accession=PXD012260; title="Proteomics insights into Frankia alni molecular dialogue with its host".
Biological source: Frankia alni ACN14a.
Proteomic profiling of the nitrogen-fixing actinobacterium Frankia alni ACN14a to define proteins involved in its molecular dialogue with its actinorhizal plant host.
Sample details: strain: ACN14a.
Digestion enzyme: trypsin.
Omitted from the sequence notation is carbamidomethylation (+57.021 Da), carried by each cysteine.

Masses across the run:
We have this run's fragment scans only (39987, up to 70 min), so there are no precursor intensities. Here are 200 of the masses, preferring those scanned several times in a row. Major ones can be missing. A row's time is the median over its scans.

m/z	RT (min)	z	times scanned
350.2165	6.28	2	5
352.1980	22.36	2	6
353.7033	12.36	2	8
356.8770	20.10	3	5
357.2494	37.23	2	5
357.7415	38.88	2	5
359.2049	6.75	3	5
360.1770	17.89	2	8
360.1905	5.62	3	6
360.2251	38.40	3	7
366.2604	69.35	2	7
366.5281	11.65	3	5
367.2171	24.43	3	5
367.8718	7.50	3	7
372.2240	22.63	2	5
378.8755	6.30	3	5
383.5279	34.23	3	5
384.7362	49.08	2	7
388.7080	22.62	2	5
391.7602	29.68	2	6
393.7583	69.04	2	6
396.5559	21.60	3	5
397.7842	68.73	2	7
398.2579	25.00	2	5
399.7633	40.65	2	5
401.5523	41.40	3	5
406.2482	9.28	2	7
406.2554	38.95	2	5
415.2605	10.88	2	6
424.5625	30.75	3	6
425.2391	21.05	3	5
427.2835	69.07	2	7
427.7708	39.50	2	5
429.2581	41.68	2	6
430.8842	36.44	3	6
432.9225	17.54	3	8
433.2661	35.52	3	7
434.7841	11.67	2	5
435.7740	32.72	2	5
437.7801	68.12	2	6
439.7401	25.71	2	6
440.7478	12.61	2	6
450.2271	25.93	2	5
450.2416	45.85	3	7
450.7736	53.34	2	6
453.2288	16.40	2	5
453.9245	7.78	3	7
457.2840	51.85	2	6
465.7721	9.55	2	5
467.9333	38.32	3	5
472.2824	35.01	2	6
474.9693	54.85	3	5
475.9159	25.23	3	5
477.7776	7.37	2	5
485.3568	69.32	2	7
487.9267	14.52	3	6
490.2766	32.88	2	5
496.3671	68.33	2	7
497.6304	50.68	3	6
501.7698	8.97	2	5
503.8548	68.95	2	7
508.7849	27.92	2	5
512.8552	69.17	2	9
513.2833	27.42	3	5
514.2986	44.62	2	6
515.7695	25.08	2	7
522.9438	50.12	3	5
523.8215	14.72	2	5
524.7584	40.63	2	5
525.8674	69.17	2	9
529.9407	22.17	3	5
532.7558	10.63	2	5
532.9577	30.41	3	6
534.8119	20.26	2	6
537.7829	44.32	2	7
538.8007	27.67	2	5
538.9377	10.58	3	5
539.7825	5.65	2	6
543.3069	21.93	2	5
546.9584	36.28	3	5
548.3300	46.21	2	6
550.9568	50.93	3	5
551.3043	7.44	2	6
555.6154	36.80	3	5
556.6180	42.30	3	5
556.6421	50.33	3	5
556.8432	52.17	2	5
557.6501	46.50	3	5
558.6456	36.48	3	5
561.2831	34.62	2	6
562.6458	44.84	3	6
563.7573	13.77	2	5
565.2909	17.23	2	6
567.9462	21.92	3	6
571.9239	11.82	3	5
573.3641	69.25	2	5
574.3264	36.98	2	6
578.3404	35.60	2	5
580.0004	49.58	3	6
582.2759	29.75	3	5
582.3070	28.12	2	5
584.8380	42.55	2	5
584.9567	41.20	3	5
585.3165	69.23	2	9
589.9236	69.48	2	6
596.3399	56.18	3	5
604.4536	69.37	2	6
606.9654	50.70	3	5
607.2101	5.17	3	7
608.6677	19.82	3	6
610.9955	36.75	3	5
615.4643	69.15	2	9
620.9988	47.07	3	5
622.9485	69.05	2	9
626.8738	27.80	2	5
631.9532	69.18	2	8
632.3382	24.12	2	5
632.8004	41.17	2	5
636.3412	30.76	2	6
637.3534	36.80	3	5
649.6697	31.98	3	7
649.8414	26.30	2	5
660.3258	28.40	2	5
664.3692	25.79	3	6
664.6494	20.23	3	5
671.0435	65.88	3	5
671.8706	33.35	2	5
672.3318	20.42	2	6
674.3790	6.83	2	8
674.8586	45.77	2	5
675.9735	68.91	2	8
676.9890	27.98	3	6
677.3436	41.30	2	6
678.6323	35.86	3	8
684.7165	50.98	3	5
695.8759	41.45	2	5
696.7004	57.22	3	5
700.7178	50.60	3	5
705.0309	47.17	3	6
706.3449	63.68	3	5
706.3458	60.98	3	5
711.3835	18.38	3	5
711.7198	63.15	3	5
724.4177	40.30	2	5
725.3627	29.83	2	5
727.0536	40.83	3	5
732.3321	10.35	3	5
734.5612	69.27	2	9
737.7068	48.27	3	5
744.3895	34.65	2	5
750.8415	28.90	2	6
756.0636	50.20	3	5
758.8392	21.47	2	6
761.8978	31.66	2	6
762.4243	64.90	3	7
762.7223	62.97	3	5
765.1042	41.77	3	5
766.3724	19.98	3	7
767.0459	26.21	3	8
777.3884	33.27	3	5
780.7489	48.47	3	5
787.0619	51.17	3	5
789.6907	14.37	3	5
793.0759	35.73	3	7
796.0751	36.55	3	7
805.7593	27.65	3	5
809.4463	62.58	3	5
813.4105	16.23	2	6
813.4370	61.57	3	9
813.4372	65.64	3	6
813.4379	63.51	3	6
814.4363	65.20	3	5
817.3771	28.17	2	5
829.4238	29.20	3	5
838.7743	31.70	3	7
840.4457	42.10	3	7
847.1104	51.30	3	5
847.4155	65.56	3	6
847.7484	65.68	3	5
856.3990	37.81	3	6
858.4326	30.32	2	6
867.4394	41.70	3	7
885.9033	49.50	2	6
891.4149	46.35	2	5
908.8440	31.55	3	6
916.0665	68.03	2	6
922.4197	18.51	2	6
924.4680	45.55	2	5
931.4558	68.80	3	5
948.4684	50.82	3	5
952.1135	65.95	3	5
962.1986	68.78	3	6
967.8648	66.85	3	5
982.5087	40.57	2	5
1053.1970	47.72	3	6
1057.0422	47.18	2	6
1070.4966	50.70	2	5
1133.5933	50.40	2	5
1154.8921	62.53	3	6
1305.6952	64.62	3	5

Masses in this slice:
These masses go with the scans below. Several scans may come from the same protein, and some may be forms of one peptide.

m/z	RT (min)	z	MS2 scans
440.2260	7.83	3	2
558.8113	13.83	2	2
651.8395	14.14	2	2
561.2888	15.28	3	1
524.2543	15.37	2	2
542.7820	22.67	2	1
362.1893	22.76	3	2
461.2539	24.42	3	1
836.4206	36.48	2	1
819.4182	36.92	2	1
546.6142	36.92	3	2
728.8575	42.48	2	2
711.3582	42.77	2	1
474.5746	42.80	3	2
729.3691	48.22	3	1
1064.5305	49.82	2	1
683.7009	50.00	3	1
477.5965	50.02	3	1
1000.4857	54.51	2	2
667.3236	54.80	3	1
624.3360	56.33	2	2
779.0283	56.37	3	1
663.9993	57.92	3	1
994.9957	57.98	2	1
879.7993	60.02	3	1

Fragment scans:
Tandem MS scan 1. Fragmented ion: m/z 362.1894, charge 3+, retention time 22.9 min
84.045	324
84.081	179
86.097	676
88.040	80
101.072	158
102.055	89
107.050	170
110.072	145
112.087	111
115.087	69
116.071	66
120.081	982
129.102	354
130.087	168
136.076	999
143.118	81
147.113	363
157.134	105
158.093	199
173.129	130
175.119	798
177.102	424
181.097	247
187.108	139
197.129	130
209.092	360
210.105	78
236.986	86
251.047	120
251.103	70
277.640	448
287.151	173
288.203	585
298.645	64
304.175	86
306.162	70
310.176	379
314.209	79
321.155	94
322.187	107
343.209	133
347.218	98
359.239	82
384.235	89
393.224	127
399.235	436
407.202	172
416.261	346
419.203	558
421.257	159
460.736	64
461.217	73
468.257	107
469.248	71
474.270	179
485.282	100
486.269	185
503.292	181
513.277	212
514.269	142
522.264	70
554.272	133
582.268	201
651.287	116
Peak identities: 175.119 = y1 +R | 288.203 = y2 +L | 416.261 = y3 +Q | 503.292 = y4 +S | 469.248 = y7 2+ +RDY | 304.175 = b2 +FR | 419.203 = b3 +D | 210.105 = b3 2+ | 582.268 = b4 +Y | 158.093 = y1-NH3 | 399.235 = y3-NH3 | 485.282 = y4-H2O | 486.269 = y4-NH3 | 460.736 = y7-NH3 2+ | 287.151 = b2-NH3 | 651.287 = b5-H2O | 554.272 = a4 | 251.103 = internal-YS | 84.045 = imm(Q-NH3) | 86.097 = imm(L/I) | 88.040 = imm(D) | 101.072 = imm(Q) | 112.087 = imm(R-NH3) | 120.081 = imm(F) | 136.076 = imm(Y)
Peptide call: FRDYSQLR
Match confidence: 99%
Protein: Zinc metalloendopeptidase (FRAAL4107, Q0RIC1)

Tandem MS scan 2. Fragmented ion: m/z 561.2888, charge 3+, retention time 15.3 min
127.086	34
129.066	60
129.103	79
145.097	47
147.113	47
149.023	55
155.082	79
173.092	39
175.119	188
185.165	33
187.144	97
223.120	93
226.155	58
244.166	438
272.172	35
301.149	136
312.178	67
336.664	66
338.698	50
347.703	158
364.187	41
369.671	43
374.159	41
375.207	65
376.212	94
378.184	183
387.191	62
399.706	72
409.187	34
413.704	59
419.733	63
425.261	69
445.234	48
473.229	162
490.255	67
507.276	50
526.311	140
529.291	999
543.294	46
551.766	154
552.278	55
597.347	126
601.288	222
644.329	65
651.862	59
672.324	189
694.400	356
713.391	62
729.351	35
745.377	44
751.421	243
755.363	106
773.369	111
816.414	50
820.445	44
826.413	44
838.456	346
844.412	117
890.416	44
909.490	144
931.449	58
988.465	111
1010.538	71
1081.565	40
Peak identities: 175.119 = y1 +R | 312.178 = y2 +H | 425.261 = y3 +L | 526.311 = y4 +T | 597.347 = y5 +A | 694.400 = y6 +P | 347.703 = y6 2+ | 751.421 = y7 +G | 376.212 = y7 2+ | 838.456 = y8 +S | 419.733 = y8 2+ | 909.490 = y9 +A | 1010.538 = y10 +T | 1081.565 = y11 +A | 374.159 = b3 +RGC | 473.229 = b4 +V | 601.288 = b5 +Q | 301.149 = b5 2+ | 672.324 = b6 +A | 336.664 = b6 2+ | 773.369 = b7 +T | 387.191 = b7 2+ | 844.412 = b8 +A | 931.449 = b9 +S | 988.465 = b10 +G | 338.698 = y6-H2O 2+ | 820.445 = y8-H2O | 755.363 = b7-H2O | 378.184 = b7-H2O 2+ | 413.704 = b8-H2O 2+ | 745.377 = b15-H2O 2+ | 445.234 = a4 | 644.329 = a6 | 816.414 = a8 | 127.086 = internal-GP-CO | 145.097 = internal-AT-CO | 155.082 = internal-GP | 173.092 = internal-AT
Peptide call: RGCVQATASGPATLHR
Match confidence: 99%
Protein: ROK Kinase (FRAAL0917, Q0RS82)

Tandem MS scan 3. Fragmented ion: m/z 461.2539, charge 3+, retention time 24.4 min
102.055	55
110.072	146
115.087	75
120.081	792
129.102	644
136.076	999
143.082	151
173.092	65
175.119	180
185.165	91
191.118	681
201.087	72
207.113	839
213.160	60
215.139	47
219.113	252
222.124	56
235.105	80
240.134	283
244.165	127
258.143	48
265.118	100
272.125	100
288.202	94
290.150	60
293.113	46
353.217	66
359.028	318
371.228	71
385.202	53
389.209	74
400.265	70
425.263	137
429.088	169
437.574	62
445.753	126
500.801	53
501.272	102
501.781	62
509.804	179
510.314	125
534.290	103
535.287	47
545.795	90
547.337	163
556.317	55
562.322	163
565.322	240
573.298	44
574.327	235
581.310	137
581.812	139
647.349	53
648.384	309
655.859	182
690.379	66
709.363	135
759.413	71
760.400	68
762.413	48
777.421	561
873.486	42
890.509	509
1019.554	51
Peak identities: 244.165 = y2 +PK | 400.265 = y3 +R | 547.337 = y4 +F | 648.384 = y5 +T | 777.421 = y6 +E | 389.209 = y6 2+ | 890.509 = y7 +L | 445.753 = y7 2+ | 509.804 = y8 2+ +K | 574.327 = y9 2+ +E | 655.859 = y10 2+ +Y | 437.574 = y10 3+ | 235.105 = b2 +AY | 129.102 = y1-H2O | 759.413 = y6-H2O | 760.400 = y6-NH3 | 873.486 = y7-NH3 | 500.801 = y8-H2O 2+ | 565.322 = y9-H2O 2+ | 647.349 = y10-NH3 2+ | 207.113 = a2 | 240.134 = internal-EK-H2O | 258.143 = internal-EK | 265.118 = internal-YE-CO | 293.113 = internal-YE | 353.217 = internal-EKL-H2O | 371.228 = internal-EKL | 534.290 = internal-YEKL | 102.055 = imm(E) | 120.081 = imm(F) | 136.076 = imm(Y)
Peptide call: AYEKLETFRPK
Match confidence: 99%
Protein: Zinc metalloendopeptidase (FRAAL4107, Q0RIC1)

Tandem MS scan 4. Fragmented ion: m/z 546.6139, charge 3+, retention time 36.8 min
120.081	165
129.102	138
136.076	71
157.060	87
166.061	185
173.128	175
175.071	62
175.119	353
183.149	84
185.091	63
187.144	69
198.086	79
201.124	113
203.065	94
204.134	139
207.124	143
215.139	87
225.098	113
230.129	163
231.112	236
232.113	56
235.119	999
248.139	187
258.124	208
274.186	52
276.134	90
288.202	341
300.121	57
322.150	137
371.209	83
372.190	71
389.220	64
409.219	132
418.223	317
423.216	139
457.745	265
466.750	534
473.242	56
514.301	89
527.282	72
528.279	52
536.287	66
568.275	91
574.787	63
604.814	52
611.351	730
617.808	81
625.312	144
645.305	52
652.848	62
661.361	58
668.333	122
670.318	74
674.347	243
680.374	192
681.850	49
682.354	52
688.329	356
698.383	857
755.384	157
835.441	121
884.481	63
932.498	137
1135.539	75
Peak identities: 175.119 = y1 +R | 288.202 = y2 +L | 514.301 = y4 +PE | 611.351 = y5 +P | 698.383 = y6 +S | 835.441 = y7 +H | 418.223 = y7 2+ | 932.498 = y8 +P | 466.750 = y8 2+ | 574.787 = y10 2+ +TD | 625.312 = y11 2+ +T | 681.850 = y12 2+ +L | 755.384 = y13 2+ +F | 276.134 = b2 +QF | 389.220 = b3 +L | 680.374 = y6-H2O | 409.219 = y7-H2O 2+ | 457.745 = y8-H2O 2+ | 258.124 = b2-H2O | 371.209 = b3-H2O | 372.190 = b3-NH3 | 473.242 = b4-NH3 | 688.329 = b6-H2O | 248.139 = a2 | 185.091 = internal-SP | 187.144 = internal-LT-CO | 207.124 = internal-PH-CO | 215.139 = internal-LT | 225.098 = internal-HS | 235.119 = internal-PH | 322.150 = internal-PHS | 120.081 = imm(F) | 682.354 = y12 2+ iso1
Peptide call: QFLTTDPHSPPELR
Match confidence: 99%
Protein: Zinc metalloendopeptidase (FRAAL4107, Q0RIC1)

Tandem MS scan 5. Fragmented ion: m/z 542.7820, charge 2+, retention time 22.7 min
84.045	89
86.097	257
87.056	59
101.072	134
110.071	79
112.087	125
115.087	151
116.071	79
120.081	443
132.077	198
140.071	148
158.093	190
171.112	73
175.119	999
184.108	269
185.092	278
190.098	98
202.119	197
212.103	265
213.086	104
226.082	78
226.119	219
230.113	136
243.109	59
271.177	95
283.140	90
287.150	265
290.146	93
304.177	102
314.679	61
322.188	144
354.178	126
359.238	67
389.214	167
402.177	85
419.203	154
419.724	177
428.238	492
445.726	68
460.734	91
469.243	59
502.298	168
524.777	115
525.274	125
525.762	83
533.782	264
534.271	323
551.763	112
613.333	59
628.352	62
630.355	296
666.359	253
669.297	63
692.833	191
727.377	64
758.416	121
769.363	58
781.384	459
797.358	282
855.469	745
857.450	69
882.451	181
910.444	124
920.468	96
The same neutral mass as scan 1, at another charge and at about the same time. The peaks in common include that scan's b2, b3, y1 and y7 2+.
Peak identities: 175.119 = y1 +R | 666.359 = y5 | 781.384 = y6 +D | 469.243 = y7 2+ +R | 304.177 = b2 +FR | 419.203 = b3 +D | 669.297 = b5 +YS | 797.358 = b6 +Q | 910.444 = b7 +L | 158.093 = y1-NH3 | 271.177 = y2-NH3 | 460.734 = y7-NH3 2+ | 287.150 = b2-NH3 | 402.177 = b3-NH3 | 769.363 = a6 | 882.451 = a7 | 534.271 = prec-NH3 2+ | 84.045 = imm(Q-NH3) | 86.097 = imm(L/I) | 101.072 = imm(Q) | 112.087 = imm(R-NH3) | 120.081 = imm(F)
Peptide call: FRDYSQLR
Match confidence: 99%
Protein: Zinc metalloendopeptidase (FRAAL4107, Q0RIC1)

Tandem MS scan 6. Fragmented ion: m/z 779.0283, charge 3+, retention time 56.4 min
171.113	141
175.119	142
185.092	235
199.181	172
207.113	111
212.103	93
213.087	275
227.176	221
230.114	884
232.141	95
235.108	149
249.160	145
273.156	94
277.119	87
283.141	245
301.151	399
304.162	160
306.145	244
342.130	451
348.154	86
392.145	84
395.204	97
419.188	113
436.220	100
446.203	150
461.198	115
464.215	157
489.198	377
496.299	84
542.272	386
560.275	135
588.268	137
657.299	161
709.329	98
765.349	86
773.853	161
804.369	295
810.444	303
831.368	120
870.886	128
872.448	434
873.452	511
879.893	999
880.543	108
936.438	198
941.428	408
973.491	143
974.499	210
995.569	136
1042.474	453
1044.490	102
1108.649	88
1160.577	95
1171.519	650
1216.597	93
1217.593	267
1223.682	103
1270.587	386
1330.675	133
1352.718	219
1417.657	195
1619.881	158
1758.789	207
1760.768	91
Peak identities: 175.119 = y1 +R | 232.141 = y2 +G | 395.204 = y3 +Y | 542.272 = y4 +F | 657.299 = y5 +D | 804.369 = y6 +F | 941.428 = y7 +H | 1042.474 = y8 +T | 1171.519 = y9 +E | 1270.587 = y10 +V | 1417.657 = y11 +F | 709.329 = y11 2+ | 773.853 = y12 2+ +E | 831.368 = y13 2+ +D | 1758.789 = y14 +P | 879.893 = y14 2+ | 936.438 = y15 2+ +L | 230.114 = b3 +SAA | 301.151 = b4 +A | 464.215 = b5 +Y | 870.886 = y14-H2O 2+ | 1044.490 = y17-H2O 2+ | 212.103 = b3-H2O | 283.141 = b4-H2O | 446.203 = b5-H2O | 273.156 = a4 | 436.220 = a5 | 185.092 = internal-PD-CO | 207.113 = internal-AY-CO | 213.087 = internal-PD | 235.108 = internal-AY | 277.119 = internal-EF | 306.145 = internal-AAY | 342.130 = internal-PDE | 392.145 = internal-DEF | 489.198 = internal-PDEF | 588.268 = internal-PDEFV
Peptide call: SAAAYLPDEFVETHFDFYGR
Match confidence: 99%
Protein: Zinc metalloendopeptidase (FRAAL4107, Q0RIC1)

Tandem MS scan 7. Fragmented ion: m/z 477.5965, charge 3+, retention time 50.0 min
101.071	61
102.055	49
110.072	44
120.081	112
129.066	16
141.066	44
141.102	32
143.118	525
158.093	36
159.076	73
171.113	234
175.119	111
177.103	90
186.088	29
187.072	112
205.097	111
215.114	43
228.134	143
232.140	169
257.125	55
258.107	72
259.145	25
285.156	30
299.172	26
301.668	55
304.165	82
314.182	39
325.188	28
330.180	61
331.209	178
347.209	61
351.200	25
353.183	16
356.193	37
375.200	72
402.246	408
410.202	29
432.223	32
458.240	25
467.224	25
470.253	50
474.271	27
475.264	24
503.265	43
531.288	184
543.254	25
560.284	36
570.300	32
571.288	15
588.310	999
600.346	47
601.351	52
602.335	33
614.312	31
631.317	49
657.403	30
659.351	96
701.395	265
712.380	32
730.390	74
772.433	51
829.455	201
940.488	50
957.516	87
Peak identities: 175.119 = y1 +R | 232.140 = y2 +G | 331.209 = y3 +V | 402.246 = y4 +A | 531.288 = y5 +E | 588.310 = y6 +G | 701.395 = y7 +I | 351.200 = y7 2+ | 772.433 = y8 +A | 829.455 = y9 +G | 957.516 = y10 +Q | 171.113 = b2 +AV | 228.134 = b3 +G | 375.200 = b4 +F | 474.271 = b5 +V | 602.335 = b6 +Q | 659.351 = b7 +G | 730.390 = b8 +A | 158.093 = y1-NH3 | 215.114 = y2-NH3 | 314.182 = y3-NH3 | 570.300 = y6-H2O | 571.288 = y6-NH3 | 940.488 = y10-NH3 | 470.253 = y10-H2O 2+ | 712.380 = b8-H2O | 143.118 = a2 | 347.209 = a4 | 129.066 = internal-GA | 159.076 = internal-GE-CO | 177.103 = internal-GF-CO | 186.088 = internal-QG | 187.072 = internal-GE | 205.097 = internal-GF | 257.125 = internal-QGA | 258.107 = internal-GEA | 285.156 = internal-VQG | 299.172 = internal-GAIG | 304.165 = internal-VGF | 356.193 = internal-VQGA | 432.223 = internal-GFVQ | 101.071 = imm(Q) | 102.055 = imm(E) | 120.081 = imm(F)
Peptide call: AVGFVQGAIGEAVGR
Match confidence: 99%
Protein: Zinc metalloendopeptidase (FRAAL4107, Q0RIC1)

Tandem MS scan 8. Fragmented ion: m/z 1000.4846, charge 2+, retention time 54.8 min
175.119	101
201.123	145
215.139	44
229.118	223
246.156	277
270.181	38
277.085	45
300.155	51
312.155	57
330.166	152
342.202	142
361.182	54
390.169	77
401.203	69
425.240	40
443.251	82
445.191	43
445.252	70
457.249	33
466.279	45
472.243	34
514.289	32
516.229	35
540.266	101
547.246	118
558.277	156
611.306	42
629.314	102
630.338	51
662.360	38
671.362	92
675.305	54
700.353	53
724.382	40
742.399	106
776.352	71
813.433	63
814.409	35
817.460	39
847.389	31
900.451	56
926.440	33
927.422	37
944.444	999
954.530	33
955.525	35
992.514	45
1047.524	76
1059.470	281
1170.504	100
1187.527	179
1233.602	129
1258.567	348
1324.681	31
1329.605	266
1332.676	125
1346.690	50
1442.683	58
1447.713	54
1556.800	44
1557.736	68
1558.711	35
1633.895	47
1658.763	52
Peak identities: 175.119 = y1 +R | 246.156 = y2 +A | 361.182 = y3 +D | 547.246 = y5 +GE | 675.305 = y6 +Q | 776.352 = y7 +T | 847.389 = y8 +A | 944.444 = y9 +P | 1059.470 = y10 +D | 1187.527 = y11 +Q | 1258.567 = y12 +A | 1329.605 = y13 +A | 1442.683 = y14 +L | 1658.763 = y16 +TD | 229.118 = b2 +DI | 342.202 = b3 +I | 443.251 = b4 +T | 558.277 = b5 +D | 671.362 = b6 +L | 742.399 = b7 +A | 813.433 = b8 +A | 926.440 = y9-H2O | 927.422 = y9-NH3 | 1170.504 = y11-NH3 | 425.240 = b4-H2O | 540.266 = b5-H2O | 724.382 = b7-H2O | 201.123 = a2 | 215.139 = internal-IT | 300.155 = internal-DLA | 312.155 = internal-ITD-H2O | 330.166 = internal-ITD | 401.203 = internal-TDLA
Peptide call: DIITDLAAQDPATQGEDAR
Match confidence: 99%
Protein: Zinc metalloendopeptidase (FRAAL4107, Q0RIC1)
Probably co-isolated: GVGPDQTIWFSENLGPQR (2+, m/z 1001.00): 457.249 = y4 | 900.451 = y8 | 1047.524 = y9 | 1233.602 = y10 | 1346.690 = y11

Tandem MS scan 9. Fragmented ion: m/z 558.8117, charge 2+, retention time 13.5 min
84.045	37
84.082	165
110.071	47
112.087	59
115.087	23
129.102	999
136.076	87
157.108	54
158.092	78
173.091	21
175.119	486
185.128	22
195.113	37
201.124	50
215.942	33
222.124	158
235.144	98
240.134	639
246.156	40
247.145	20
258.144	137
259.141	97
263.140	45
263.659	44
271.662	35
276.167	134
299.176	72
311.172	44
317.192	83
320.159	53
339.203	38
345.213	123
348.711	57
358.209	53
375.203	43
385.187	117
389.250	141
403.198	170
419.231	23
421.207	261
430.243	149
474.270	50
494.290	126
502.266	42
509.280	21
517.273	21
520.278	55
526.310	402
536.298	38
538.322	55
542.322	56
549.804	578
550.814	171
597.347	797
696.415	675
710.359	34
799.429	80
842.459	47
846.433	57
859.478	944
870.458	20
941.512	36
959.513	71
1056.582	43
Peak identities: 175.119 = y1 +R | 276.167 = y2 +T | 389.250 = y3 +L | 526.310 = y4 +H | 263.659 = y4 2+ | 597.347 = y5 +A | 299.176 = y5 2+ | 696.415 = y6 +V | 348.711 = y6 2+ | 859.478 = y7 +Y | 430.243 = y7 2+ | 494.290 = y8 2+ +K | 258.144 = b2 +EK | 421.207 = b3 +Y | 520.278 = b4 +V | 157.108 = y1-H2O | 158.092 = y1-NH3 | 259.141 = y2-NH3 | 509.280 = y4-NH3 | 842.459 = y7-NH3 | 240.134 = b2-H2O | 403.198 = b3-H2O | 502.266 = b4-H2O | 710.359 = b6-H2O | 549.804 = prec-H2O 2+ | 235.144 = internal-YV-CO | 263.140 = internal-YV | 84.045 = imm(E-H2O) | 84.082 = imm(K-NH3) | 110.071 = imm(H) | 112.087 = imm(R-NH3) | 136.076 = imm(Y)
Peptide call: EKYVAHLTR
Match confidence: 99%
Protein: Zinc metalloendopeptidase (FRAAL4107, Q0RIC1)

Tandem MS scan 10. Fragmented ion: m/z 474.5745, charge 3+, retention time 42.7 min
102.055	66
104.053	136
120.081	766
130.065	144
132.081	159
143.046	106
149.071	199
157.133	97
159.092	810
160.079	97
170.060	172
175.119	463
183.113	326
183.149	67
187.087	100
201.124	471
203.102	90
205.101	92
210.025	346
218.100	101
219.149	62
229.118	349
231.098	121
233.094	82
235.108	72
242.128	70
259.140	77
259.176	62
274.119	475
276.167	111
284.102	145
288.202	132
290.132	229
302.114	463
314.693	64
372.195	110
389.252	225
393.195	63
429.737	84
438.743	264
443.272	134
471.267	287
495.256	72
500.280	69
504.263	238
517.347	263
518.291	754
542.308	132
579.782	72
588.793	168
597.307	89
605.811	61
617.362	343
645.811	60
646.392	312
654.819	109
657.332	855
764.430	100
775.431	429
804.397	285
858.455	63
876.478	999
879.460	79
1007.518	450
Peak identities: 175.119 = y1 +R | 288.202 = y2 +L | 517.347 = y4 +TK | 259.176 = y4 2+ | 646.392 = y5 +E | 775.431 = y6 +E | 876.478 = y7 +T | 438.743 = y7 2+ | 1007.518 = y8 +M | 504.263 = y8 2+ | 597.307 = y9 2+ +W | 654.819 = y10 2+ +D | 229.118 = b2 +LD | 314.693 = y5-H2O 2+ | 429.737 = y7-H2O 2+ | 495.256 = y8-H2O 2+ | 588.793 = y9-NH3 2+ | 645.811 = y10-H2O 2+ | 201.124 = a2 | 203.102 = internal-TE-CO | 205.101 = internal-MT-CO | 231.098 = internal-TE | 233.094 = internal-MT | 274.119 = internal-DW-CO | 302.114 = internal-DW | 102.055 = imm(E) | 104.053 = imm(M) | 159.092 = imm(W)
Peptide call: LDWMTEETKLR
Match confidence: 99%
Protein: Zinc metalloendopeptidase (FRAAL4107, Q0RIC1)
Probably co-isolated: RGASVADFVEITR (3+, m/z 474.26): 276.167 = y2 | 389.252 = y3 | 471.267 = b5 | 518.291 = y4 | 542.308 = b6 | 617.362 = y5 | 657.332 = b7 | 764.430 = y6 | 804.397 = b8 | 879.460 = y7

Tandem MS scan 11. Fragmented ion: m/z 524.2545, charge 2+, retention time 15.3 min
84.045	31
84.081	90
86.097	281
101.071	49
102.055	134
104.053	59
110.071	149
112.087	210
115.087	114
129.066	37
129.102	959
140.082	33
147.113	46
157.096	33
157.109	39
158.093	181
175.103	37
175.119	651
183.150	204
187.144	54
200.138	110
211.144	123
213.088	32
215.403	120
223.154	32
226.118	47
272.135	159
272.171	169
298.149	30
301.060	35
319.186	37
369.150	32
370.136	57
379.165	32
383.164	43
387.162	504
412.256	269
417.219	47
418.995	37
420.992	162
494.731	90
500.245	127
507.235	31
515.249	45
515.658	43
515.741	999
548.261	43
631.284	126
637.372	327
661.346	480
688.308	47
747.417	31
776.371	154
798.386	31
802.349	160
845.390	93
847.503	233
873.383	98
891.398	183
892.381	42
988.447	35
Peak identities: 175.119 = y1 +R | 417.219 = y4 +GNA | 548.261 = y5 +M | 661.346 = y6 +L | 776.371 = y7 +D | 891.398 = y8 +D | 272.135 = b2 +RD | 387.162 = b3 +D | 500.245 = b4 +L | 631.284 = b5 +M | 688.308 = b6 +G | 802.349 = b7 +N | 873.383 = b8 +A | 157.109 = y1-H2O | 158.093 = y1-NH3 | 369.150 = b3-H2O | 370.136 = b3-NH3 | 845.390 = a8 | 515.249 = prec-H2O 2+ | 515.741 = prec-NH3 2+ | 86.097 = imm(L/I) | 104.053 = imm(M) | 112.087 = imm(R-NH3)
Peptide call: RDDLMGNAR
Match confidence: 99%
Protein: Zinc metalloendopeptidase (FRAAL4107, Q0RIC1)

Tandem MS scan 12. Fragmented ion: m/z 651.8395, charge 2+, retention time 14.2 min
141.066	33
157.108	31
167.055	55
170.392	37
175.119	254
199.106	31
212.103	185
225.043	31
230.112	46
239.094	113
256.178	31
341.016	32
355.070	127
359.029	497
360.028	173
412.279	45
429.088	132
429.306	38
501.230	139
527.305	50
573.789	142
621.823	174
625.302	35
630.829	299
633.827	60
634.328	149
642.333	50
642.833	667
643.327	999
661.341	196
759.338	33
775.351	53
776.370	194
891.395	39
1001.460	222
Against scan 11, this peptide measures about 255.17 Da heavier. Recurring here: that scan's y1, y6, y7 and y8. Shifted by that mass: scan 11's b2 to 527.305 (b4 here), b3 to 642.333 (b5 here).
Peak identities: 175.119 = y1 +R | 661.341 = y6 | 776.370 = y7 +D | 891.395 = y8 +D | 256.178 = b2 +VR | 412.279 = b3 +R | 527.305 = b4 +D | 642.333 = b5 +D | 157.108 = y1-H2O | 759.338 = y7-NH3 | 625.302 = b5-NH3 | 642.833 = prec-H2O 2+ | 643.327 = prec-NH3 2+
Peptide call: VRRDDLMGNAR
Match confidence: 99%
Protein: Zinc metalloendopeptidase (FRAAL4107, Q0RIC1)

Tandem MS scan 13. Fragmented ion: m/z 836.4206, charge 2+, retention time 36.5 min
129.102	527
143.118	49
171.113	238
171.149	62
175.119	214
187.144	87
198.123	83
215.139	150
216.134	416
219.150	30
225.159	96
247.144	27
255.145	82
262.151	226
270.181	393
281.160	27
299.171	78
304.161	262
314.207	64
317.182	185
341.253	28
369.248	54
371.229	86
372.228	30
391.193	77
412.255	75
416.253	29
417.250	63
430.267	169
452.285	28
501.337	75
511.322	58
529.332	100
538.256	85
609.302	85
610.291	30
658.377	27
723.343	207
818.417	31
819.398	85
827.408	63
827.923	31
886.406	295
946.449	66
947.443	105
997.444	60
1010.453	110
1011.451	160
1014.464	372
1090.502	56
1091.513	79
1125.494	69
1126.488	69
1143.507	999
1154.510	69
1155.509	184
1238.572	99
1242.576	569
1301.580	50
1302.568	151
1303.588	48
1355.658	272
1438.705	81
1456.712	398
Peak identities: 175.119 = y1 +R | 262.151 = y2 +S | 391.193 = y3 +E | 609.302 = y5 +AF | 723.343 = y6 +N | 886.406 = y7 +Y | 1014.464 = y8 +Q | 1143.507 = y9 +E | 1242.576 = y10 +V | 1355.658 = y11 +L | 1456.712 = y12 +T | 216.134 = b2 +SK | 317.182 = b3 +T | 430.267 = b4 +L | 529.332 = b5 +V | 658.377 = b6 +E | 997.444 = y8-NH3 | 1125.494 = y9-H2O | 1126.488 = y9-NH3 | 1438.705 = y12-H2O | 198.123 = b2-H2O | 299.171 = b3-H2O | 412.255 = b4-H2O | 511.322 = b5-H2O | 501.337 = a5 | 827.408 = prec-H2O 2+ | 187.144 = internal-TL-CO | 215.139 = internal-TL | 314.207 = internal-TLV
Peptide call: SKTLVEQYNAFESR
Match confidence: 99%
Protein: Zinc metalloendopeptidase (FRAAL4107, Q0RIC1)

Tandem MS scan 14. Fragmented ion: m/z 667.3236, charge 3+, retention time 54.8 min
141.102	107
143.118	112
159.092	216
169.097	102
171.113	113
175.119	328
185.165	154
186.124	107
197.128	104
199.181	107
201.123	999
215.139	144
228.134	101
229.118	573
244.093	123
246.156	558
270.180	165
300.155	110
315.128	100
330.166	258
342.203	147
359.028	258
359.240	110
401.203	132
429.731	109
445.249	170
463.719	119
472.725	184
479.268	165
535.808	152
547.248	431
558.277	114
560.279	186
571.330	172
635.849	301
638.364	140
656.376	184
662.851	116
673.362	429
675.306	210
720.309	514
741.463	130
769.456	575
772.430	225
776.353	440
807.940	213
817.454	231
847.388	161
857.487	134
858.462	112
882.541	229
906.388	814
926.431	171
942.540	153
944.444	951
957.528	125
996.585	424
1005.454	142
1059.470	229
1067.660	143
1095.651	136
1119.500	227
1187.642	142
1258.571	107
Same neutral mass as scan 8, at another charge and at about the same time. Recurring here: that scan's y2, y5, y6, y7, y8, y9, y10 and y12.
Peak identities: 175.119 = y1 +R | 246.156 = y2 +A | 547.248 = y5 +GED | 675.306 = y6 +Q | 776.353 = y7 +T | 847.388 = y8 +A | 944.444 = y9 +P | 472.725 = y9 2+ | 1059.470 = y10 +D | 1258.571 = y12 +AQ | 229.118 = b2 +DI | 342.203 = b3 +I | 558.277 = b5 +TD | 926.431 = y9-H2O | 463.719 = y9-H2O 2+ | 201.123 = a2 | 300.155 = internal-DLA | 315.128 = internal-AQD | 330.166 = internal-ITD | 401.203 = internal-TDLA
Peptide call: DIITDLAAQDPATQGEDAR
Match confidence: 99%
Protein: Zinc metalloendopeptidase (FRAAL4107, Q0RIC1)

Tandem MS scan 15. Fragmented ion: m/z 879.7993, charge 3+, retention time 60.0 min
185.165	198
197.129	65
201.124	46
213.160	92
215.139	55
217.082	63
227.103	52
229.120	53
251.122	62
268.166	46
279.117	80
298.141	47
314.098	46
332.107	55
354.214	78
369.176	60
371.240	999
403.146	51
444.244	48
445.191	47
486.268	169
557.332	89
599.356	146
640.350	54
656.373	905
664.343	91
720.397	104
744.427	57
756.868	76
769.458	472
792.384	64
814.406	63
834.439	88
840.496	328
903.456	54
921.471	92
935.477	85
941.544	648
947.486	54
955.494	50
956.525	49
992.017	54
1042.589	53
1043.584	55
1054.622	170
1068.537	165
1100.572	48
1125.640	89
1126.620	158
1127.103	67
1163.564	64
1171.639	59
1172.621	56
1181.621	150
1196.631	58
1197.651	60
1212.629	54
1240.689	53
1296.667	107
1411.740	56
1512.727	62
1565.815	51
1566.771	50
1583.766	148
Peak identities: 371.240 = y3 +PVR | 486.268 = y4 +D | 599.356 = y5 +L | 656.373 = y6 +G | 769.458 = y7 +L | 840.496 = y8 +A | 941.544 = y9 +T | 1054.622 = y10 +I | 1240.689 = y12 +DA | 444.244 = b4 | 557.332 = b5 +L | 720.397 = b6 +Y | 834.439 = b7 +N | 921.471 = b8 +S | 1068.537 = b9 +F | 1181.621 = b10 +L | 1296.667 = b11 +D | 1512.727 = b13 +TD | 756.868 = b13 2+ | 1583.766 = b14 +A | 792.384 = b14 2+ | 354.214 = y3-NH3 | 903.456 = b8-H2O | 197.129 = internal-PV | 201.124 = internal-IS | 215.139 = internal-IT | 217.082 = internal-DT | 229.120 = internal-DL | 314.098 = internal-DTD-H2O | 332.107 = internal-DTD | 403.146 = internal-DTDA | 445.191 = internal-LDTD
Peptide call: KISDLYNSFLDTDAITALGLDPVR
Match confidence: 99%
Protein: Zinc metalloendopeptidase (FRAAL4107, Q0RIC1)

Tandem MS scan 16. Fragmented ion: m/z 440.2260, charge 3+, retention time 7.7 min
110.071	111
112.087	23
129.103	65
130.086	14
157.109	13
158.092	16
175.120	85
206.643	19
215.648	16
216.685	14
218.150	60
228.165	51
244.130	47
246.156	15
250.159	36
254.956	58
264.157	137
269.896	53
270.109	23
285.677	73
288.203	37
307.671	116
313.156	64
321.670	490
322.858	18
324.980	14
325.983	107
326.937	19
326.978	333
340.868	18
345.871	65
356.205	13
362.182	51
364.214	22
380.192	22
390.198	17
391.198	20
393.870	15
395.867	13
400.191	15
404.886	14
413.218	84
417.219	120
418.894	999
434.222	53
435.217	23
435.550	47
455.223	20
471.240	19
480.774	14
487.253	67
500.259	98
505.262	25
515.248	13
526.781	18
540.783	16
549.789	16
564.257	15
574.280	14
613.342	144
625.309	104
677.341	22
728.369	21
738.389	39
Peak identities: 175.120 = y1 +R | 246.156 = y2 +A | 417.219 = y4 +GN | 564.257 = y5 +M(+15.99) | 677.341 = y6 +L | 206.643 = b3 2+ +VRR | 264.157 = b4 2+ +D | 321.670 = b5 2+ +D | 157.109 = y1-H2O | 158.092 = y1-NH3 | 400.191 = y4-NH3 | 500.259 = y5-CH4SO | 613.342 = y6-CH4SO | 728.369 = y7-CH4SO | 625.309 = b5-NH3 | 313.156 = b5-NH3 2+ | 738.389 = b6-NH3 | 471.240 = b8-H2O 2+ | 418.894 = prec-CH4SO 3+ | 434.222 = prec-H2O 3+ | 112.087 = imm(R-NH3)
Peptide call: VRRDDLM(+15.99)GNAR
Match confidence: 99%
Protein: Zinc metalloendopeptidase (FRAAL4107, Q0RIC1)

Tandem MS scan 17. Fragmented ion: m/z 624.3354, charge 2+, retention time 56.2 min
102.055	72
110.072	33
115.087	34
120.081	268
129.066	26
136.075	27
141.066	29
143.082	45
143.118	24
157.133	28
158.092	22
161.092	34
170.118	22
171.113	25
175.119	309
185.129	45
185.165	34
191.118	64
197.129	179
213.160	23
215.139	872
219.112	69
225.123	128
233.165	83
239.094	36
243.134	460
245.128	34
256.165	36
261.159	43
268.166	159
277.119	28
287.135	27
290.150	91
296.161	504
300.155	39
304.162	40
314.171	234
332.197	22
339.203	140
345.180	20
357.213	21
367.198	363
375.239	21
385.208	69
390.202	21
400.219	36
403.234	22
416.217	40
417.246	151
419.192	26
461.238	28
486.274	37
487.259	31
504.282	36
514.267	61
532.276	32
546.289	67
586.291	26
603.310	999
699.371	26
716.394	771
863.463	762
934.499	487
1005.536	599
Peak identities: 175.119 = y1 +R | 304.162 = y2 +E | 417.246 = y3 +L | 546.289 = y4 +E | 603.310 = y5 +G | 716.394 = y6 +L | 863.463 = y7 +F | 934.499 = y8 +A | 1005.536 = y9 +A | 243.134 = b2 +EL | 314.171 = b3 +A | 385.208 = b4 +A | 532.276 = b5 +F | 158.092 = y1-NH3 | 287.135 = y2-NH3 | 400.219 = y3-NH3 | 699.371 = y6-NH3 | 225.123 = b2-H2O | 296.161 = b3-H2O | 367.198 = b4-H2O | 514.267 = b5-H2O | 102.055 = a1 | 215.139 = a2 | 357.213 = a4 | 504.282 = a5 | 115.087 = internal-AA-CO | 143.082 = internal-AA | 143.118 = internal-LG-CO | 157.133 = internal-LA-CO | 171.113 = internal-LG | 185.129 = internal-LA | 191.118 = internal-AF-CO | 219.112 = internal-AF | 233.165 = internal-FL-CO | 256.165 = internal-LAA | 261.159 = internal-FL | 290.150 = internal-AAF | 300.155 = internal-LGE | 332.197 = internal-AFL | 403.234 = internal-LAAF | 120.081 = imm(F)
Peptide call: ELAAFLGELER
Match confidence: 99%
Protein: Zinc metalloendopeptidase (FRAAL4107, Q0RIC1)

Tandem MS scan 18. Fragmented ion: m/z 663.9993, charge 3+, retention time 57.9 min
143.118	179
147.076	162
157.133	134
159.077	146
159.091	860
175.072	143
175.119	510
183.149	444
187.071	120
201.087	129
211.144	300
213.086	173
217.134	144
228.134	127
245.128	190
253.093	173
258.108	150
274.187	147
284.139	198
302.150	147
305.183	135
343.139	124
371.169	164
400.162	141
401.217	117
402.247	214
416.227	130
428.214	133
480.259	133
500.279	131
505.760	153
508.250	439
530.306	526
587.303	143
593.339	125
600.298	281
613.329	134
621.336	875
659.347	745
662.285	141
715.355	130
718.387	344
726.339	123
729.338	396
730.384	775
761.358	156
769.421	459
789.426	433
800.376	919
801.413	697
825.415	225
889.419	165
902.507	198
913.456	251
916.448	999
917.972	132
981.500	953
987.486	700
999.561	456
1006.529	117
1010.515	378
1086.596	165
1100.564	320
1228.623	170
Peak identities: 175.119 = y1 +R | 274.187 = y2 +V | 402.247 = y3 +Q | 530.306 = y4 +Q | 659.347 = y5 +E | 730.384 = y6 +A | 801.413 = y7 +A | 401.217 = y7 2+ | 916.448 = y8 +D | 987.486 = y9 +A | 1100.564 = y10 +L | 1228.623 = y11 +Q | 175.072 = b2 +SS | 662.285 = b6 | 761.358 = b7 +V | 889.419 = b8 +Q | 343.139 = b3-H2O | 400.162 = b4-H2O | 147.076 = a2 | 159.077 = internal-AD-CO | 187.071 = internal-AD | 201.087 = internal-AE | 217.134 = internal-PF-CO | 228.134 = internal-VQ | 245.128 = internal-PF | 258.108 = internal-EQ | 302.150 = internal-GPF | 428.214 = internal-QLAD | 159.091 = imm(W)
Peptide call: SSWGPFVQLADAAEQQVR selected as M+1
Match confidence: 99%
Protein: Zinc metalloendopeptidase (FRAAL4107, Q0RIC1)

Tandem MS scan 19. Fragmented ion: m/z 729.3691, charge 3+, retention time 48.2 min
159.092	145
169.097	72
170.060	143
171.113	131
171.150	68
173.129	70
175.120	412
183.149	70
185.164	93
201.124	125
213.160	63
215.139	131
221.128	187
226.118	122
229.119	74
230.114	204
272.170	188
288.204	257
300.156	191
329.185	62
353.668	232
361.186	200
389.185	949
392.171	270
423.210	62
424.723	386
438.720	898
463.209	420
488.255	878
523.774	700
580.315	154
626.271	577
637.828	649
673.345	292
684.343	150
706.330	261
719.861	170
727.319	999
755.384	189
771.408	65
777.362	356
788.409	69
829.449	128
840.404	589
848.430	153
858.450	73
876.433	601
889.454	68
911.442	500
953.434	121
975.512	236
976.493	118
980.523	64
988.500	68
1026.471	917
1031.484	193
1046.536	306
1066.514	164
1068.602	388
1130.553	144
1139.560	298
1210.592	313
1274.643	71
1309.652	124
Peak identities: -
Peptide call: unidentified

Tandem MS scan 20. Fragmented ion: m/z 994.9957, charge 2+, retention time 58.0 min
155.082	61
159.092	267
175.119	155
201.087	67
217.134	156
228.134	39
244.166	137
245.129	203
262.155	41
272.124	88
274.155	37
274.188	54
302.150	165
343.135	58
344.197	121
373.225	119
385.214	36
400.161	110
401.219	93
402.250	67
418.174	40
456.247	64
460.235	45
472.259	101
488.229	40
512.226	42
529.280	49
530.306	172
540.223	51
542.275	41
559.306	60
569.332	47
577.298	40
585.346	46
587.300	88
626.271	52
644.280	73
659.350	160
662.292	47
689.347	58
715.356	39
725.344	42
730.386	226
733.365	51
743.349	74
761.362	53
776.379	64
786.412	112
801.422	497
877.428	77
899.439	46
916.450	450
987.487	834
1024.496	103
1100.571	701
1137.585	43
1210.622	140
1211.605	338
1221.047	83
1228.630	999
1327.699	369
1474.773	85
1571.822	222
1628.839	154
Peak identities: 175.119 = y1 +R | 274.188 = y2 +V | 402.250 = y3 +Q | 530.306 = y4 +Q | 659.350 = y5 +E | 730.386 = y6 +A | 801.422 = y7 +A | 916.450 = y8 +D | 987.487 = y9 +A | 1100.571 = y10 +L | 1228.630 = y11 +Q | 1327.699 = y12 +V | 1474.773 = y13 +F | 1571.822 = y14 +P | 786.412 = y14 2+ | 1628.839 = y15 +G | 418.174 = b4 | 662.292 = b6 +PF | 761.362 = b7 +V | 542.275 = y10-NH3 2+ | 1210.622 = y11-H2O | 1211.605 = y11-NH3 | 400.161 = b4-H2O | 644.280 = b6-H2O | 743.349 = b7-H2O | 733.365 = a7 | 155.082 = internal-GP | 201.087 = internal-AE | 217.134 = internal-PF-CO | 228.134 = internal-VQ | 245.129 = internal-PF | 272.124 = internal-AAE | 302.150 = internal-GPF | 344.197 = internal-PFV | 401.219 = internal-GPFV | 472.259 = internal-PFVQ | 488.229 = internal-WGPF | 159.092 = imm(W)
Peptide call: SSWGPFVQLADAAEQQVR
Match confidence: 99%
Protein: Zinc metalloendopeptidase (FRAAL4107, Q0RIC1)

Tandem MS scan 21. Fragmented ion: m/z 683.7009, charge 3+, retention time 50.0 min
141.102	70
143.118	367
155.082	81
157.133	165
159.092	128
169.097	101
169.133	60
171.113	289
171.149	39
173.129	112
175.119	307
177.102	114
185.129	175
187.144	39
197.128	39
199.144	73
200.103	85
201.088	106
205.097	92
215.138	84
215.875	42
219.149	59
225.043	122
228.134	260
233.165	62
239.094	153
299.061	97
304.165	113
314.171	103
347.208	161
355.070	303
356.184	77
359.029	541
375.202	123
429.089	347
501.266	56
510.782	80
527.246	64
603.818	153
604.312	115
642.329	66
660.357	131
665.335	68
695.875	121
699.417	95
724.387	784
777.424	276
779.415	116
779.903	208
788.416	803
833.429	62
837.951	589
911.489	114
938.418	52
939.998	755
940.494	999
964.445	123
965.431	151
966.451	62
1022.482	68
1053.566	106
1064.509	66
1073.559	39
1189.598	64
Relative to scan 7, the neutral mass is about 618.31 Da heavier. Recurring here: scan 7's b2, b3, b4 and y1. Moved by the same mass, divided by the ion's charge: that scan's y7 2+ to 660.357 (y12 2+ here).
Peak identities: 175.119 = y1 +R | 510.782 = y9 2+ | 603.818 = y11 2+ +GE | 660.357 = y12 2+ +I | 695.875 = y13 2+ +A | 724.387 = y14 2+ +G | 788.416 = y15 2+ +Q | 837.951 = y16 2+ +V | 911.489 = y17 2+ +F | 939.998 = y18 2+ +G | 171.113 = b2 +AV | 228.134 = b3 +G | 375.202 = b4 +F | 833.429 = y7-NH3 | 1189.598 = y11-NH3 | 779.415 = y15-H2O 2+ | 779.903 = y15-NH3 2+ | 642.329 = b7-NH3 | 143.118 = a2 | 347.208 = a4 | 157.133 = internal-AI-CO | 177.102 = internal-GF-CO | 185.129 = internal-AI | 201.088 = internal-EA | 205.097 = internal-GF | 304.165 = internal-VGF | 940.494 = y18 2+ iso1
Peptide call: AVGFVQGAIGEAVGREYVAR
Match confidence: 99%
Protein: Zinc metalloendopeptidase (FRAAL4107, Q0RIC1)

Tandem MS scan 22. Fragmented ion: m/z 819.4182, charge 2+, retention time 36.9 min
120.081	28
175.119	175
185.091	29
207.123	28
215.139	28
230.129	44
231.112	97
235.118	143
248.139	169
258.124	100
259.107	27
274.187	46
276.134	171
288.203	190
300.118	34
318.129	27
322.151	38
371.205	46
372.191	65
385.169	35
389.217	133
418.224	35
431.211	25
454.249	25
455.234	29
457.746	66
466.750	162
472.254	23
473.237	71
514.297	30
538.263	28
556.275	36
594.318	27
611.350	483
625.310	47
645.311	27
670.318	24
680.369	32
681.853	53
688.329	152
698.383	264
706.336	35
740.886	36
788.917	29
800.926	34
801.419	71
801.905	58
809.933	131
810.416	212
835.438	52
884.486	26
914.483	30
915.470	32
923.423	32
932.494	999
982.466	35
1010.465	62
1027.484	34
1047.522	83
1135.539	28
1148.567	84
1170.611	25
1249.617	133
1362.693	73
Same neutral mass as scan 4, in a different charge state and at about the same time. Shared peaks include that scan's y5, y6, y7, y7 2+, y8, y8 2+, y11 2+ and y12 2+.
Peak identities: 175.119 = y1 +R | 288.203 = y2 +L | 514.297 = y4 +PE | 611.350 = y5 +P | 698.383 = y6 +S | 835.438 = y7 +H | 418.224 = y7 2+ | 932.494 = y8 +P | 466.750 = y8 2+ | 1047.522 = y9 +D | 1148.567 = y10 +T | 1249.617 = y11 +T | 625.310 = y11 2+ | 1362.693 = y12 +L | 681.853 = y12 2+ | 276.134 = b2 +QF | 389.217 = b3 +L | 706.336 = b6 +TTD | 1027.484 = b9 +PHS | 594.318 = y5-NH3 | 680.369 = y6-H2O | 914.483 = y8-H2O | 915.470 = y8-NH3 | 457.746 = y8-H2O 2+ | 258.124 = b2-H2O | 259.107 = b2-NH3 | 371.205 = b3-H2O | 372.191 = b3-NH3 | 472.254 = b4-H2O | 473.237 = b4-NH3 | 688.329 = b6-H2O | 923.423 = b8-NH3 | 1010.465 = b9-NH3 | 248.139 = a2 | 810.416 = prec-H2O 2+ | 185.091 = internal-SP | 207.123 = internal-PH-CO | 215.139 = internal-LT | 235.118 = internal-PH | 300.118 = internal-TTD-H2O | 318.129 = internal-TTD | 322.151 = internal-PHS | 431.211 = internal-LTTD | 120.081 = imm(F)
Peptide call: QFLTTDPHSPPELR
Match confidence: 99%
Protein: Zinc metalloendopeptidase (FRAAL4107, Q0RIC1)

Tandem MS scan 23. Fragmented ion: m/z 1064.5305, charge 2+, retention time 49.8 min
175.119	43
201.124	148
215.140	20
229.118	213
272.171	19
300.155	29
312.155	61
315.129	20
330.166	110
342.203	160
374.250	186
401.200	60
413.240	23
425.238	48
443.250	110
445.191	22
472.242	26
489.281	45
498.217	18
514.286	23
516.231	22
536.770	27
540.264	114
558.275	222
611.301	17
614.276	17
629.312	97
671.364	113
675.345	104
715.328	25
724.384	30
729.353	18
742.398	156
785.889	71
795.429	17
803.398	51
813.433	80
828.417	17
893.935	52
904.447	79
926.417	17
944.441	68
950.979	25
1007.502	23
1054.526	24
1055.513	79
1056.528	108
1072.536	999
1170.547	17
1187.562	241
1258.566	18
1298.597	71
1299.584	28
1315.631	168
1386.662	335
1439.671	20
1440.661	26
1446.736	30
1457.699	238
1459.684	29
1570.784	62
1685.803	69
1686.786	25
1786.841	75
Against scan 8, this peptide measures about 128.09 Da heavier. The peaks in common include scan 8's b2, b3, b4, b5, b6, b7 and b8. Shifted by that mass: that scan's y2 to 374.250 (y3 here), y3 to 489.281 (y4 here), y5 to 675.345 (y6 here), y6 to 803.398 (y7 here), y7 to 904.447 (y8 here).
Peak identities: 374.250 = y3 +ARK | 489.281 = y4 +D | 675.345 = y6 +GE | 803.398 = y7 +Q | 904.447 = y8 +T | 1072.536 = y10 +PA | 536.770 = y10 2+ | 1187.562 = y11 +D | 1315.631 = y12 +Q | 1386.662 = y13 +A | 1457.699 = y14 +A | 729.353 = y14 2+ | 1570.784 = y15 +L | 785.889 = y15 2+ | 1685.803 = y16 +D | 1786.841 = y17 +T | 893.935 = y17 2+ | 229.118 = b2 +DI | 342.203 = b3 +I | 443.250 = b4 +T | 558.275 = b5 +D | 671.364 = b6 +L | 742.398 = b7 +A | 813.433 = b8 +A | 1056.528 = b10 +QD | 1054.526 = y10-H2O | 1170.547 = y11-NH3 | 1298.597 = y12-NH3 | 1439.671 = y14-H2O | 1440.661 = y14-NH3 | 425.238 = b4-H2O | 540.264 = b5-H2O | 724.384 = b7-H2O | 795.429 = b8-H2O | 201.124 = a2 | 1055.513 = prec-H2O 2+ | 215.140 = internal-IT | 300.155 = internal-DLA | 312.155 = internal-ITD-H2O | 315.129 = internal-AQD | 330.166 = internal-ITD | 401.200 = internal-TDLA
Peptide call: DIITDLAAQDPATQGEDARK
Match confidence: 99%
Protein: Zinc metalloendopeptidase (FRAAL4107, Q0RIC1)

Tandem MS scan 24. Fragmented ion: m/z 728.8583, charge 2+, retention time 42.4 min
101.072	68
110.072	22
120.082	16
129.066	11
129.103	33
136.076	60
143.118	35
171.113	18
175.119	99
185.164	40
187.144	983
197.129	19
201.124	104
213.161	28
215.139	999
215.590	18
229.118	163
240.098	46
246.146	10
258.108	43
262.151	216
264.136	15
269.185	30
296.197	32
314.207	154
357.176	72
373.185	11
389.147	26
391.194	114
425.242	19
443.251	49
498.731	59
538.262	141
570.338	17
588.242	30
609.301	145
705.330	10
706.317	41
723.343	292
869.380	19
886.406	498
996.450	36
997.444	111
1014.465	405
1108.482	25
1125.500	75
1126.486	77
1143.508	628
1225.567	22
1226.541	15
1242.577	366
Compared with scan 13, the neutral mass is about 215.12 Da lighter. Shared peaks include scan 13's y2, y3, y5, y6, y7, y8, y9 and y10. Moved by the same mass: scan 13's b4 to 215.139 (b2 here), b5 to 314.207 (b3 here), b6 to 443.251 (b4 here).
Peak identities: 175.119 = y1 +R | 262.151 = y2 +S | 391.194 = y3 +E | 538.262 = y4 +F | 609.301 = y5 +A | 723.343 = y6 +N | 886.406 = y7 +Y | 1014.465 = y8 +Q | 1143.508 = y9 +E | 1242.577 = y10 +V | 215.139 = b2 +TL | 314.207 = b3 +V | 443.251 = b4 +E | 373.185 = y3-H2O | 705.330 = y6-H2O | 706.317 = y6-NH3 | 869.380 = y7-NH3 | 996.450 = y8-H2O | 997.444 = y8-NH3 | 498.731 = y8-H2O 2+ | 1125.500 = y9-H2O | 1126.486 = y9-NH3 | 197.129 = b2-H2O | 296.197 = b3-H2O | 425.242 = b4-H2O | 187.144 = a2 | 185.164 = internal-LV-CO | 201.124 = internal-VE-CO | 213.161 = internal-LV | 229.118 = internal-VE | 240.098 = internal-EQ-H2O | 258.108 = internal-EQ | 357.176 = internal-VEQ | 101.072 = imm(Q) | 120.082 = imm(F) | 136.076 = imm(Y)
Peptide call: TLVEQYNAFESR
Match confidence: 99%
Protein: Zinc metalloendopeptidase (FRAAL4107, Q0RIC1)

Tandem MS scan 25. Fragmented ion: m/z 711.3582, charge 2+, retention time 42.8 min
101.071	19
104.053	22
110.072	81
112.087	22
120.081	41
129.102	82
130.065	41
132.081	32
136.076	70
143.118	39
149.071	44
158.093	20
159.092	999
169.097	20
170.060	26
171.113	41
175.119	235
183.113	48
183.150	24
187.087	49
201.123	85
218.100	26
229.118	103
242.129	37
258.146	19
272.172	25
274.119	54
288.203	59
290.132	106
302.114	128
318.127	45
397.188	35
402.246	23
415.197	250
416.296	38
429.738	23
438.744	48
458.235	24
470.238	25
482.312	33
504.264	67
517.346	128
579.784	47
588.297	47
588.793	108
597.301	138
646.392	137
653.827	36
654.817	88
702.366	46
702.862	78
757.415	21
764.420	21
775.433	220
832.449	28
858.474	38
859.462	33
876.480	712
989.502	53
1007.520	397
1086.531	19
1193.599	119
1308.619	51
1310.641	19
The same neutral mass as scan 10, in a different charge state and at about the same time. Recurring here: scan 10's y5, y6, y7, y7 2+, y8, y8 2+, y9 2+ and y10 2+.
Peak identities: 175.119 = y1 +R | 288.203 = y2 +L | 416.296 = y3 +K | 517.346 = y4 +T | 646.392 = y5 +E | 775.433 = y6 +E | 876.480 = y7 +T | 438.744 = y7 2+ | 1007.520 = y8 +M | 504.264 = y8 2+ | 1193.599 = y9 +W | 597.301 = y9 2+ | 1308.619 = y10 +D | 654.817 = y10 2+ | 229.118 = b2 +LD | 415.197 = b3 +W | 158.093 = y1-NH3 | 757.415 = y6-H2O | 858.474 = y7-H2O | 429.738 = y7-H2O 2+ | 989.502 = y8-H2O | 588.297 = y9-H2O 2+ | 588.793 = y9-NH3 2+ | 397.188 = b3-H2O | 201.123 = a2 | 274.119 = internal-DW-CO | 290.132 = internal-WM-CO | 302.114 = internal-DW | 318.127 = internal-WM | 104.053 = imm(M) | 112.087 = imm(R-NH3) | 159.092 = imm(W)
Peptide call: LDWMTEETKLR
Match confidence: 99%
Protein: Zinc metalloendopeptidase (FRAAL4107, Q0RIC1)

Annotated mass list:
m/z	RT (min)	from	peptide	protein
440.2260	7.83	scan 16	VRRDDLM(+15.99)GNAR	Zinc metalloendopeptidase (Q0RIC1)
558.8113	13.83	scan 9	EKYVAHLTR	Zinc metalloendopeptidase (Q0RIC1)
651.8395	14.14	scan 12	VRRDDLMGNAR	Zinc metalloendopeptidase (Q0RIC1)
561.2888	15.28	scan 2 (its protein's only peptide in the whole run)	RGCVQATASGPATLHR	ROK Kinase (Q0RS82) (rests on one peptide)
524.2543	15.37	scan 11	RDDLMGNAR	Zinc metalloendopeptidase (Q0RIC1)
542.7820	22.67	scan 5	FRDYSQLR	Zinc metalloendopeptidase (Q0RIC1)
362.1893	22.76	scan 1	FRDYSQLR	Zinc metalloendopeptidase (Q0RIC1)
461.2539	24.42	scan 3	AYEKLETFRPK	Zinc metalloendopeptidase (Q0RIC1)
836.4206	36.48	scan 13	SKTLVEQYNAFESR	Zinc metalloendopeptidase (Q0RIC1)
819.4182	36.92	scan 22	QFLTTDPHSPPELR	Zinc metalloendopeptidase (Q0RIC1)
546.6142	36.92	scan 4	QFLTTDPHSPPELR	Zinc metalloendopeptidase (Q0RIC1)
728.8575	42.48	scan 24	TLVEQYNAFESR	Zinc metalloendopeptidase (Q0RIC1)
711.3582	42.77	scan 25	LDWMTEETKLR	Zinc metalloendopeptidase (Q0RIC1)
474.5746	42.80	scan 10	LDWMTEETKLR	Zinc metalloendopeptidase (Q0RIC1)
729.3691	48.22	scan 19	unknown	-
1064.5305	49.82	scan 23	DIITDLAAQDPATQGEDARK	Zinc metalloendopeptidase (Q0RIC1)
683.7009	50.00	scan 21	AVGFVQGAIGEAVGREYVAR	Zinc metalloendopeptidase (Q0RIC1)
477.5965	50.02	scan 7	AVGFVQGAIGEAVGR	Zinc metalloendopeptidase (Q0RIC1)
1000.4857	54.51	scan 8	DIITDLAAQDPATQGEDAR	Zinc metalloendopeptidase (Q0RIC1)
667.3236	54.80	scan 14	DIITDLAAQDPATQGEDAR	Zinc metalloendopeptidase (Q0RIC1)
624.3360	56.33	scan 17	ELAAFLGELER	Zinc metalloendopeptidase (Q0RIC1)
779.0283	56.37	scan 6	SAAAYLPDEFVETHFDFYGR	Zinc metalloendopeptidase (Q0RIC1)
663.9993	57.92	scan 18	SSWGPFVQLADAAEQQVR selected as M+1	Zinc metalloendopeptidase (Q0RIC1)
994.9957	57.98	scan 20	SSWGPFVQLADAAEQQVR	Zinc metalloendopeptidase (Q0RIC1)
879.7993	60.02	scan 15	KISDLYNSFLDTDAITALGLDPVR	Zinc metalloendopeptidase (Q0RIC1)

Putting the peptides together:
- Scans 1, 3, 4, 5, 6, 7, 8, 9, 10, 11, 12, 13, 14, 15, 16, 17, 18, 20, 21, 22, 23, 24 and 25: 17 peptides of Zinc metalloendopeptidase (FRAAL4107, Q0RIC1). These scans cover residues 63-123, 137-147, 195-203, 316-335, 350-369, 397-418, 425-443, 550-563 and 628-641 of its 674 residues.